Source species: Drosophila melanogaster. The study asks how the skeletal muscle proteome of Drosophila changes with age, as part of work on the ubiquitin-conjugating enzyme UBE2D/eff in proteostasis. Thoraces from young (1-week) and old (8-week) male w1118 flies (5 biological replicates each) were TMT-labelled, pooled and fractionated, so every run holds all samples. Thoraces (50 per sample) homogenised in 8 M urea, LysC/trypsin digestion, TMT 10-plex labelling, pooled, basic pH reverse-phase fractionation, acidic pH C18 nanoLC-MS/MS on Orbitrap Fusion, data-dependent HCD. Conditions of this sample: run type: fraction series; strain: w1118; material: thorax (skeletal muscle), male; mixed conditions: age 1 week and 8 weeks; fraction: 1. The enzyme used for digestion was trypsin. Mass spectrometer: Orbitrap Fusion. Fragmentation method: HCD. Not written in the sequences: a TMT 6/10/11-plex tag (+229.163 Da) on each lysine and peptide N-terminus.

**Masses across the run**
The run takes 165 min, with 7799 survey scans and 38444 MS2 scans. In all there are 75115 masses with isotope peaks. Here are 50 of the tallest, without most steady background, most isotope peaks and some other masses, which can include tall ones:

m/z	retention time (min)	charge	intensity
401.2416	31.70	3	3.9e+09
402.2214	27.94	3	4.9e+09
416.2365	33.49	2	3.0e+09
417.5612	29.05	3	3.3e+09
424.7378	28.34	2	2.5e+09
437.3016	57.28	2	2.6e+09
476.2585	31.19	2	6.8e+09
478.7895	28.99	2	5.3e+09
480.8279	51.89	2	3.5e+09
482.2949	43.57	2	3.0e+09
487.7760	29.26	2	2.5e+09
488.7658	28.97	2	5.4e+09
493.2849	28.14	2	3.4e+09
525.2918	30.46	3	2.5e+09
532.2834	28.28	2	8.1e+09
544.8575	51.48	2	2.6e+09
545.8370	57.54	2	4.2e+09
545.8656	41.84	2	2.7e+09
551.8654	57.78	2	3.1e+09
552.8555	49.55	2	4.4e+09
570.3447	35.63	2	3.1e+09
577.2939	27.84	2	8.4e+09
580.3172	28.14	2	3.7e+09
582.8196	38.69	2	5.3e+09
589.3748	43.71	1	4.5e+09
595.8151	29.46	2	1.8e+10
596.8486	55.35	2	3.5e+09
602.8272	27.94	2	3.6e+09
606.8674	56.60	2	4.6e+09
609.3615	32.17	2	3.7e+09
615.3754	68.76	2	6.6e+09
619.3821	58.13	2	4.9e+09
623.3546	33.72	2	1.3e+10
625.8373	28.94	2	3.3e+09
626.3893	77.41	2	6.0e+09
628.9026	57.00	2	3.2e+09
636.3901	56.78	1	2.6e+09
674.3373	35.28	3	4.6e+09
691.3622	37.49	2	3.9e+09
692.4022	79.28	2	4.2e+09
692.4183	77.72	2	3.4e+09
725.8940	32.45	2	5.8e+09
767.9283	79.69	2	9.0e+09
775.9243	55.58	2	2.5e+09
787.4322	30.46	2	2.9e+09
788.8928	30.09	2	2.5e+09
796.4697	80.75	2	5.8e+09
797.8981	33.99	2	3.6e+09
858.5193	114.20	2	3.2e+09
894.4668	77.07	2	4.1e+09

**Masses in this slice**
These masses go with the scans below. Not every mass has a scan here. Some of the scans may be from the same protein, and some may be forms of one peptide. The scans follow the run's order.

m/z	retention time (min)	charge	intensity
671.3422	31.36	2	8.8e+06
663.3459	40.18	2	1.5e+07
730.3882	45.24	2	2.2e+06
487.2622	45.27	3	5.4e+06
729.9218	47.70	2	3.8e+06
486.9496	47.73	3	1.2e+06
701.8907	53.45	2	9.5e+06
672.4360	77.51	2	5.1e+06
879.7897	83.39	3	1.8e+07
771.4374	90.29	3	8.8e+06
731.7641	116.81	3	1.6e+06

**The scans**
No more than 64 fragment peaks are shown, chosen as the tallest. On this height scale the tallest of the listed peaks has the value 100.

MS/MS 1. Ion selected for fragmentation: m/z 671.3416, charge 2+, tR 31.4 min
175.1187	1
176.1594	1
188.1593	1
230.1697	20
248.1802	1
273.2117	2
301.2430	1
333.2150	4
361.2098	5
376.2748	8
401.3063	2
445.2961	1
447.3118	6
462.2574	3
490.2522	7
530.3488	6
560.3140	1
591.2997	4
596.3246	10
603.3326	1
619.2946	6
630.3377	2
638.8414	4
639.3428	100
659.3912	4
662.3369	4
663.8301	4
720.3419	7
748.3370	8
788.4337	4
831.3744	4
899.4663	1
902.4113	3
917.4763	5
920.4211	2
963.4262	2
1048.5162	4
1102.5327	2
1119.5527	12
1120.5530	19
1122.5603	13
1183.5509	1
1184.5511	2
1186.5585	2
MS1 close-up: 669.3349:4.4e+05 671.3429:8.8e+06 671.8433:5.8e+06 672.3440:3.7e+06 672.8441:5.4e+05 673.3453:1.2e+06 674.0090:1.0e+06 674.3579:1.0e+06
Ions assigned:
- 639.3428: precursor-CH4SO++
- 230.1697: cleaved tag
- 748.3370: b(4)
- 376.2748: y(1)
- 720.3419: a(4)
- 490.2522: b(2)
- 619.2946: b(3)
- 447.3118: y(2)
- 530.3488: y(3)-CH4SO
- 361.2098: b(1)
- 917.4763: y(6)-CH4SO
- 788.4337: y(5)-CH4SO
- 831.3744: b(5)-CH4SO
- 659.3912: y(4)-CH4SO
- 662.3369: precursor-H2O++
- 333.2150: a(1)
- 591.2997: a(3)
- 902.4113: b(6)-CH4SO
- 462.2574: a(2)
Possible sequences:
1) MEEEM(ox)AK: high
Protein: RE23625p (HspB8, Q8IQW5)

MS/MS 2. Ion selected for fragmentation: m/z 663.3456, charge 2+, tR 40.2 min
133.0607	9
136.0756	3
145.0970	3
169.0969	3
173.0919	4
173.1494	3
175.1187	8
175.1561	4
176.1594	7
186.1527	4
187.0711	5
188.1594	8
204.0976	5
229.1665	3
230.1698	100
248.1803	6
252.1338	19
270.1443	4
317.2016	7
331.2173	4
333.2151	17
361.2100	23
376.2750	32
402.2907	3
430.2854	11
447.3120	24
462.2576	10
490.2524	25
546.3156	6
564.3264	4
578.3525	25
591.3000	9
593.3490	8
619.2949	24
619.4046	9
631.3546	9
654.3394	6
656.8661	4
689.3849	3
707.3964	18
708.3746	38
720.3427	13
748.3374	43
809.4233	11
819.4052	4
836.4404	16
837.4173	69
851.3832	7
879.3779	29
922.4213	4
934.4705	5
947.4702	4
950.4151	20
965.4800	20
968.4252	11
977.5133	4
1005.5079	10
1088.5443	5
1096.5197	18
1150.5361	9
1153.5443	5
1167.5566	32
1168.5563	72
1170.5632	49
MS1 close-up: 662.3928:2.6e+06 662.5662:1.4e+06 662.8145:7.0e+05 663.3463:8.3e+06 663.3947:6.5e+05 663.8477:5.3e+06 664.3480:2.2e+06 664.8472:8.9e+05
Relative to scan 1, this peptide measures about 15.99 Da lighter. Shared peaks include that scan's b(1), b(2), b(3), b(4), y(1) and y(2).
Ions assigned:
- 230.1698: cleaved tag
- 748.3374: b(4)
- 376.2750: y(1)
- 879.3779: b(5)
- 490.2524: b(2)
- 578.3525: y(3)
- 447.3120: y(2)
- 619.2949: b(3)
- 361.2100: b(1)
- 950.4151: b(6)
- 965.4800: y(6)
- 707.3964: y(4)
- 333.2151: a(1)
- 836.4404: y(5)
- 720.3427: a(4)
- 430.2854: y(2)-NH3
- 462.2576: a(2)
- 591.3000: a(3)
- 851.3832: a(5)
- 654.3394: precursor-H2O++
- 947.4702: y(6)-H2O
- 922.4213: a(6)
- 819.4052: y(5)-NH3
- 689.3849: y(4)-H2O
Possible sequences:
1) MEEEMAK: high
Protein: RE23625p (HspB8, Q8IQW5)

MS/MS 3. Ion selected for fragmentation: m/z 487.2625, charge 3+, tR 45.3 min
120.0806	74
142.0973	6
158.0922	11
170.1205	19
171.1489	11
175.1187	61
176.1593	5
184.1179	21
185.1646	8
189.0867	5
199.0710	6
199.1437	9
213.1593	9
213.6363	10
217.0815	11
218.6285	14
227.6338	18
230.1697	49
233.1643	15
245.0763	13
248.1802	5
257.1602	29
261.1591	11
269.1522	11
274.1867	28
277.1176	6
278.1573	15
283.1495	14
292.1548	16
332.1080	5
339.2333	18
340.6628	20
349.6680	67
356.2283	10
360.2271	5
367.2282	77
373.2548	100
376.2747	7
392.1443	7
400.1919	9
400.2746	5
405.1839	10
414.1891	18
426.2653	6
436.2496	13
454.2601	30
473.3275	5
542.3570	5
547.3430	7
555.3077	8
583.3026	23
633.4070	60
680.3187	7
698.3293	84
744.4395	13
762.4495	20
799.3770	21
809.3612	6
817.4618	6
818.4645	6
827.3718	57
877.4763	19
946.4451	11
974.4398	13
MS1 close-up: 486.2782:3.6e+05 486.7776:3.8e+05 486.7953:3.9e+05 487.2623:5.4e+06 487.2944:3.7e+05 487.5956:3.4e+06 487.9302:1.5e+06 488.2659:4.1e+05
Ions assigned:
- 373.2548: y(3)
- 698.3293: b(4)
- 367.2282: b(1)
- 120.0806: imm. F
- 349.6680: b(4)++
- 175.1187: y(1)
- 633.4070: y(5)
- 827.3718: b(5)
- 230.1697: cleaved tag
- 454.2601: b(2)
- 257.1602: y(2)-NH3
- 274.1867: y(2)
- 583.3026: b(3)
- 799.3770: a(5)
- 184.1179: b(1)++
- 340.6628: b(4)-H2O++
- 762.4495: y(6)
- 877.4763: y(7)
- 339.2333: a(1)
- 227.6338: b(2)++
- 414.1891: b(5)++
- 292.1548: b(3)++
- 233.1643: int FI-CO
- 218.6285: b(2)-H2O++
- 283.1495: b(3)-H2O++
- 744.4395: y(6)-H2O
- 436.2496: b(2)-H2O
- 245.0763: int ED
- 974.4398: b(6)
- 946.4451: a(6)
- 217.0815: int SE
- 261.1591: int FI
- 171.1489: int VV-CO
- 158.0922: y(1)-NH3
- 356.2283: y(3)-NH3
- 405.1839: b(5)-H2O++
- 199.1437: int VV
- 213.1593: int IV
- 185.1646: int IV-CO
- 555.3077: a(3)
- 392.1443: int DEF
- 680.3187: b(4)-H2O
- 277.1176: int EF
- 426.2653: a(2)
- 809.3612: b(5)-H2O
- 199.0710: int SE-H2O
- 360.2271: int FIV
- 189.0867: int SE-CO
- 332.1080: int SED
Possible sequences:
1) HSEDEFIVVR: high
Protein: Golgi microtubule-associated protein, isoform D (Gmap, A0A4D6K5M0)

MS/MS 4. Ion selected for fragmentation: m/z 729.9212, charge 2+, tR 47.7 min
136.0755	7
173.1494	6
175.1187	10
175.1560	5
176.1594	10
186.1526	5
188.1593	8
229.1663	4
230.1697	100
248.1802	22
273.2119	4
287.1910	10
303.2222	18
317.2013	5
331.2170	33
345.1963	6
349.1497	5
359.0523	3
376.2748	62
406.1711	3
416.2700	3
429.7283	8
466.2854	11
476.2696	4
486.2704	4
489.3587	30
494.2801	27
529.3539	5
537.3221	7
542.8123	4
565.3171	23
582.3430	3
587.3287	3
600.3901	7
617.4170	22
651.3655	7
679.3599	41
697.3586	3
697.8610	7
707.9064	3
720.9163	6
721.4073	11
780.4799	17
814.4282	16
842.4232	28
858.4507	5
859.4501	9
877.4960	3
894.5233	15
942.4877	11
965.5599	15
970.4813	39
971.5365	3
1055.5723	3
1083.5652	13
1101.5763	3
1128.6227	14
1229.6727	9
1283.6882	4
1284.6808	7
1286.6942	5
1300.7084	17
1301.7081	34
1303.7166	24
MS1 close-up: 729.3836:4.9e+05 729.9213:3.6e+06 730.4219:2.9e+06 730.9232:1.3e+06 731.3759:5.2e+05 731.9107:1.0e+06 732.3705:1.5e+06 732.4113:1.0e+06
Ions assigned:
- 230.1697: cleaved tag
- 376.2748: y(1)
- 679.3599: b(4)
- 970.4813: b(6)
- 331.2170: b(1)
- 489.3587: y(2)
- 842.4232: b(5)
- 494.2801: b(2)
- 565.3171: b(3)
- 617.4170: y(3)
- 303.2222: a(1)
- 780.4799: y(4)
- 814.4282: a(5)
- 894.5233: y(5)
- 965.5599: y(6)
- 1128.6227: y(7)
- 1083.5652: b(7)
- 721.4073: precursor-NH3++
- 466.2854: a(2)
- 942.4877: a(6)
- 537.3221: a(3)
- 651.3655: a(4)
- 600.3901: y(3)-NH3
- 136.0755: imm. Y
- 720.9163: precursor-H2O++
- 349.1497: int YAN
- 476.2696: b(2)-H2O
- 406.1711: int NYQ
- 877.4960: y(5)-NH3
- 1055.5723: a(7)
Possible sequences:
1) TYANYQIK: high
Protein: Trehalose 6-phosphate phosphatase (Tppl, Q9VM18)

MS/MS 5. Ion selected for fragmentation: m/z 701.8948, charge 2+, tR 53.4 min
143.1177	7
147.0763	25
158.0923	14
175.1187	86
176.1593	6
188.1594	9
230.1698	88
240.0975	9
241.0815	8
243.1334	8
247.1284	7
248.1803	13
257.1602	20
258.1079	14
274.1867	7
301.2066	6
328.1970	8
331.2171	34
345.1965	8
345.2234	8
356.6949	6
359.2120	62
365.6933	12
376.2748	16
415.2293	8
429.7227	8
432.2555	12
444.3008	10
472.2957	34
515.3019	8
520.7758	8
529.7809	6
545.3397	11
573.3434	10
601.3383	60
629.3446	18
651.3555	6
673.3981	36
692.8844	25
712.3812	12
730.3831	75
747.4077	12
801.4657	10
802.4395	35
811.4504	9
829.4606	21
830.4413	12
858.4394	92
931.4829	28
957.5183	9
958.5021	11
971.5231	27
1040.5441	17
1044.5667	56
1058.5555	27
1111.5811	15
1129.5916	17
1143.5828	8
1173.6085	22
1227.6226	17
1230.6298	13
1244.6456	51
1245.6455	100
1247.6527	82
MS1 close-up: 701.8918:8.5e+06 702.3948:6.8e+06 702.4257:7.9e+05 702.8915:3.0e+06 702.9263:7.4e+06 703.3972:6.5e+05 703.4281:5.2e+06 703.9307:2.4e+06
Ions assigned:
- 858.4394: b(5)
- 230.1698: cleaved tag
- 175.1187: y(1)
- 730.3831: b(4)
- 359.2120: b(1)
- 601.3383: b(3)
- 1044.5667: y(9)
- 673.3981: y(6)
- 802.4395: y(7)
- 331.2171: a(1)
- 472.2957: b(2)
- 931.4829: y(8)
- 1058.5555: b(7)
- 971.5231: b(6)
- 692.8844: precursor-H2O++
- 257.1602: y(2)-NH3
- 1129.5916: b(8)
- 1040.5441: b(7)-H2O
- 1111.5811: b(8)-H2O
- 158.0923: y(1)-NH3
- 258.1079: int EQ
- 830.4413: a(5)
- 432.2555: y(4)
- 545.3397: y(5)
- 573.3434: a(3)
- 444.3008: a(2)
- 240.0975: int EQ-H2O
- 345.2234: y(3)
- 328.1970: y(3)-NH3
- 415.2293: y(4)-NH3
- 243.1334: int LE
- 274.1867: y(2)
Possible sequences:
1) ELEEQLSAVR: fairly high
Protein: Golgi microtubule-associated protein, isoform D (Gmap, A0A4D6K5M0)

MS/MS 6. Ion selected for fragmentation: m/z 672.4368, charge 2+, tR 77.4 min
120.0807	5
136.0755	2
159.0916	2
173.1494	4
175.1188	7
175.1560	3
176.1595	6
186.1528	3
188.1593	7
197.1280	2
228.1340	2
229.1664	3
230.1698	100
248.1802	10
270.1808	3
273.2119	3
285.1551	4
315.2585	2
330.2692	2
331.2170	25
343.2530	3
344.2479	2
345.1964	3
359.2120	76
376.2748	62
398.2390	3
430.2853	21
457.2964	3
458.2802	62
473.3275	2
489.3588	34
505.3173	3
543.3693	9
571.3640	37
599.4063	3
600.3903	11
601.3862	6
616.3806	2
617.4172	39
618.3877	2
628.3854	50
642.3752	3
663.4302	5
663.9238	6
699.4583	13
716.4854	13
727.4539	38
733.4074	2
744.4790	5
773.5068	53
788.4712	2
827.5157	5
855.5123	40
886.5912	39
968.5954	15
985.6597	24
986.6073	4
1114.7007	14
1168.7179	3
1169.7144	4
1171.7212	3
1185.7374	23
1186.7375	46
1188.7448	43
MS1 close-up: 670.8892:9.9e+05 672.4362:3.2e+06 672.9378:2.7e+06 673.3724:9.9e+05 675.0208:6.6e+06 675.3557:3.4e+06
Ions assigned:
- 230.1698: cleaved tag
- 359.2120: b(1)
- 458.2802: b(2)
- 376.2748: y(1)
- 773.5068: y(5)
- 628.3854: b(4)
- 855.5123: b(6)
- 886.5912: y(6)
- 617.4172: y(3)
- 727.4539: b(5)
- 571.3640: b(3)
- 489.3588: y(2)
- 331.2170: a(1)
- 985.6597: y(7)
- 430.2853: a(2)
- 968.5954: b(7)
- 699.4583: y(4)-NH3
- 716.4854: y(4)
- 600.3903: y(3)-NH3
- 543.3693: a(3)
- 663.9238: precursor-NH3++
- 663.4302: precursor-H2O++
- 827.5157: a(6)
- 285.1551: int GVQ
- 599.4063: y(3)-H2O
- 398.2390: int LGVQ
- 270.1808: int VLG
- 228.1340: int VQ
Possible sequences:
1) EVLGVQLK: high
Protein: SD01170p (Fbl6, Q961T2)

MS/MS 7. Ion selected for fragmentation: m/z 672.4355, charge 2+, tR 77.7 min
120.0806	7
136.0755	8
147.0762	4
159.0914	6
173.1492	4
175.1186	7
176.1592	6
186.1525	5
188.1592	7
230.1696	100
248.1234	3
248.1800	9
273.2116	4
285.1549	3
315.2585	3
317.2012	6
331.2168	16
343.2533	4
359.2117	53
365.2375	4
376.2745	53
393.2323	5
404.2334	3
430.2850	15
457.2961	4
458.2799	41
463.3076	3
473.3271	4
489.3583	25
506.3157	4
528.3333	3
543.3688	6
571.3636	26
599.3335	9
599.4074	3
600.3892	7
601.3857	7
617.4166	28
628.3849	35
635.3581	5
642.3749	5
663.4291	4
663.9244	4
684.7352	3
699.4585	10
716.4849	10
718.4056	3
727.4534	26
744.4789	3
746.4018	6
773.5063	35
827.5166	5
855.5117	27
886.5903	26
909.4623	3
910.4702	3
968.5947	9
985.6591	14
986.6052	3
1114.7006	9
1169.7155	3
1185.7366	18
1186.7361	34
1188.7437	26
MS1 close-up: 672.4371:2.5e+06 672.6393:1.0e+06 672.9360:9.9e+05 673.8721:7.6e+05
Same precursor as scan 6 and at about the same time. Recurring here: scan 6's b(7), y(1), y(2), y(3), y(4), y(5), y(6) and y(7).
Ions assigned:
- 230.1696: cleaved tag
- 359.2117: b(1)
- 376.2745: y(1)
- 458.2799: b(2)
- 628.3849: b(4)
- 773.5063: y(5)
- 617.4166: y(3)
- 855.5117: b(6)
- 571.3636: b(3)
- 727.4534: b(5)
- 886.5903: y(6)
- 489.3583: y(2)
- 331.2168: a(1)
- 430.2850: a(2)
- 985.6591: y(7)
- 699.4585: y(4)-NH3
- 716.4849: y(4)
- 968.5947: b(7)
- 600.3892: y(3)-NH3
- 543.3688: a(3)
- 827.5166: a(6)
- 663.9244: precursor-NH3++
- 663.4291: precursor-H2O++
- 285.1549: int GVQ
- 599.4074: y(3)-H2O
Possible sequences:
1) EVLGVQLK: high
Protein: SD01170p (Fbl6, Q961T2)

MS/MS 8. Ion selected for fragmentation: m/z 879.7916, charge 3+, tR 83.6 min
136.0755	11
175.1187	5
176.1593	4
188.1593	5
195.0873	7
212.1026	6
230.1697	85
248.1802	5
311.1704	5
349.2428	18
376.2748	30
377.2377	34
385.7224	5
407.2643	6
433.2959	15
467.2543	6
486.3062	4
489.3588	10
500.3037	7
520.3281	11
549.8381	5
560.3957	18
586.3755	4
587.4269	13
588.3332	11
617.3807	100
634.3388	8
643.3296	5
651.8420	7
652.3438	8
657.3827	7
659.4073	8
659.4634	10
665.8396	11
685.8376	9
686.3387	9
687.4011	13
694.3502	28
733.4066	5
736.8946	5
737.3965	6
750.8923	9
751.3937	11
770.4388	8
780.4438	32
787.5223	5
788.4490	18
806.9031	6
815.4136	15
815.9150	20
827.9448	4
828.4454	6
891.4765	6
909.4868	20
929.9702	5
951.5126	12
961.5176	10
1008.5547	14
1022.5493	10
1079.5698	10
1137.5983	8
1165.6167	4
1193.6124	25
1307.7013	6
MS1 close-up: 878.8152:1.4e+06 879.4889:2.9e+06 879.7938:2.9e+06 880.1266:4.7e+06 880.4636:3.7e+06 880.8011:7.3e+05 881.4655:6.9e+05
Ions assigned:
- 617.3807: y(4)
- 230.1697: cleaved tag
- 377.2377: b(1)
- 780.4438: y(5)
- 376.2748: y(1)
- 694.3502: b(11)++
- 1193.6124: b(9)
- 909.4868: y(6)
- 815.9150: b(13)++ 13C
- 788.4490: b(5)
- 349.2428: a(1)
- 433.2959: y(2)
- 815.4136: b(13)++
- 1008.5547: y(7)
- 687.4011: b(4)
- 951.5126: b(6)
- 136.0755: imm. Y
- 520.3281: y(3)
- 665.8396: b(10)++
- 588.3332: b(3)
- 751.3937: b(12)++ 13C
- 1022.5493: b(7)
- 1079.5698: b(8)
- 750.8923: b(12)++
- 686.3387: b(11)-NH3++ 13C
- 685.8376: b(11)-NH3++
- 1137.5983: y(8)
- 770.4388: b(5)-H2O
- 659.4073: a(4)
- 195.0873: int HG
- 212.1026: int PN
- 1307.7013: y(10)
- 806.9031: b(13)-NH3++
- 891.4765: y(6)-H2O
- 311.1704: int PNV
- 1165.6167: a(9)
Possible sequences:
1) FPNVTYAGNHGLEVEYPSGK: high
Protein: Trehalose 6-phosphate phosphatase (Tppl, Q9VM18)

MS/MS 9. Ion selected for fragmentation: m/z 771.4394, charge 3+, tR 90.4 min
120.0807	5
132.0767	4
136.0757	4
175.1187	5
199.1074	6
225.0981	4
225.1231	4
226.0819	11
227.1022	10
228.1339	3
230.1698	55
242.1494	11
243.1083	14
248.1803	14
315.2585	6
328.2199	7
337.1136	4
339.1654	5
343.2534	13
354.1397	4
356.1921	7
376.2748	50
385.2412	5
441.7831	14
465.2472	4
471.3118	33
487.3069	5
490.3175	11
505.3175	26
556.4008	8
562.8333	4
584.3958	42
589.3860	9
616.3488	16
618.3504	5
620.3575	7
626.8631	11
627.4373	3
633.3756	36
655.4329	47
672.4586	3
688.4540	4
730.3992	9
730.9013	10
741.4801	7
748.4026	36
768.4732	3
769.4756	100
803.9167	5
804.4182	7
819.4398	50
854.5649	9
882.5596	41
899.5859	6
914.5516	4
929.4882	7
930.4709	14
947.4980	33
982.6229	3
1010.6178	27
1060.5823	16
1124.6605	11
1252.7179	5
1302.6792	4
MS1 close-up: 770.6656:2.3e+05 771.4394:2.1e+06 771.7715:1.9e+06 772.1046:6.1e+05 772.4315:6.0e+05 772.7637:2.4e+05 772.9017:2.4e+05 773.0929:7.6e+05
Ions assigned:
- 769.4756: b(5)
- 230.1698: cleaved tag
- 376.2748: y(1)
- 819.4398: y(5)
- 655.4329: b(4)
- 584.3958: b(3)
- 882.5596: b(6)
- 633.3756: y(3)
- 748.4026: y(4)
- 947.4980: y(6)
- 471.3118: b(2)
- 1010.6178: b(7)
- 505.3175: y(2)
- 616.3488: y(3)-NH3
- 1060.5823: y(7)
- 930.4709: y(6)-NH3
- 243.1083: int QN
- 343.2534: b(1)
- 1124.6605: b(8)
- 242.1494: int QL
- 854.5649: a(6)
- 730.3992: y(4)-H2O
- 556.4008: a(3)
- 741.4801: a(5)
- 356.1921: int NLQ
- 929.4882: y(6)-H2O
- 315.2585: a(1)
- 1252.7179: b(9)
- 487.3069: y(2)-H2O
- 465.2472: y(6)-H2O++
- 1302.6792: y(9)
- 982.6229: a(7)
- 627.4373: a(4)
- 228.1339: int NL
Possible sequences:
1) LQLANLQNQLQADQEK: high
Protein: Golgi microtubule-associated protein, isoform D (Gmap, A0A4D6K5M0)

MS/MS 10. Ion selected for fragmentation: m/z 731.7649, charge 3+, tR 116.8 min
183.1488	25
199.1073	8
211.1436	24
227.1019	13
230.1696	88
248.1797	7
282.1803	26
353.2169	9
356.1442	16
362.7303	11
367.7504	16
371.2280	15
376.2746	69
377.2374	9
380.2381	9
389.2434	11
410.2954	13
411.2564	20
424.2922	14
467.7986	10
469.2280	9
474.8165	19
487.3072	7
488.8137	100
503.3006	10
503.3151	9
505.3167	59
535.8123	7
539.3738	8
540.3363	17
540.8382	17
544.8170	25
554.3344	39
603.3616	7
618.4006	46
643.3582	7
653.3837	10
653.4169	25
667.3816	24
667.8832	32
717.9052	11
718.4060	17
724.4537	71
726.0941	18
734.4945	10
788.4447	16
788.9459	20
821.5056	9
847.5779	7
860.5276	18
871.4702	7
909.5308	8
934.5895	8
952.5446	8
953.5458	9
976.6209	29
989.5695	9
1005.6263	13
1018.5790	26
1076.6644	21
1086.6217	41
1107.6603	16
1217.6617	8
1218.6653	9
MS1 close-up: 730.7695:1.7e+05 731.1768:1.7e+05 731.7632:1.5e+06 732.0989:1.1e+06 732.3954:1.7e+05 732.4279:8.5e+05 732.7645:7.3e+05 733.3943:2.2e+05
Ions assigned:
- 488.8137: b(4)++
- 230.1696: cleaved tag
- 376.2746: y(1)
- 505.3167: y(2)
- 618.4006: y(3)
- 1086.6217: y(7)
- 554.3344: b(5)++
- 667.8832: b(7)++ 13C
- 976.6209: b(4)
- 667.3816: b(7)++
- 788.9459: b(9)++ 13C
- 726.0941: precursor-NH3+++
- 860.5276: y(5)
- 367.7504: b(2)++
- 1107.6603: b(5)
- 356.1442: int PEE
- 788.4447: b(9)++
- 424.2922: b(3)++
- 227.1019: int PE
- 734.4945: b(2)
- 377.2374: b(1)
- 989.5695: y(6)
- 469.2280: int PEEL
- 1218.6653: y(8) 13C
- 1217.6617: y(8)
- 199.1073: int PE-CO
- 847.5779: b(3)
- 487.3072: y(2)-H2O
Possible sequences:
1) FKIEMPEELLEK: high
Protein: Trehalose 6-phosphate phosphatase (Tppl, Q9VM18)

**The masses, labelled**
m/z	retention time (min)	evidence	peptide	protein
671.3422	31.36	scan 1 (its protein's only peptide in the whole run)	MEEEM(ox)AK	HspB8 (rests on one peptide)
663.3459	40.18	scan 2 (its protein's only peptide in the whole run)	MEEEMAK	HspB8 (rests on one peptide)
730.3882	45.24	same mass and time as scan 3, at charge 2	HSEDEFIVVR	Gmap
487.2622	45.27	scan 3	HSEDEFIVVR	Gmap
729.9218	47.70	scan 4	TYANYQIK	Tppl
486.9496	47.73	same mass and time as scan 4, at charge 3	TYANYQIK	Tppl
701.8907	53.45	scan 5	ELEEQLSAVR	Gmap
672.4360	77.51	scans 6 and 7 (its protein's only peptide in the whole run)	EVLGVQLK	Fbl6 (rests on one peptide)
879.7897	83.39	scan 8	FPNVTYAGNHGLEVEYPSGK	Tppl
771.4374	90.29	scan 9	LQLANLQNQLQADQEK	Gmap
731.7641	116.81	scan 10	FKIEMPEELLEK	Tppl

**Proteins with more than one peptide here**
- Scans 3, 5 and 9: 3 peptides of Golgi microtubule-associated protein, isoform D (Gmap, A0A4D6K5M0). These scans cover residues 317-326, 718-727 and 746-761 of its 1401 residues.
- Scans 4, 8 and 10: 3 peptides of Trehalose 6-phosphate phosphatase (Tppl, Q9VM18). These scans cover residues 87-106, 108-119 and 247-254 of its 276 residues.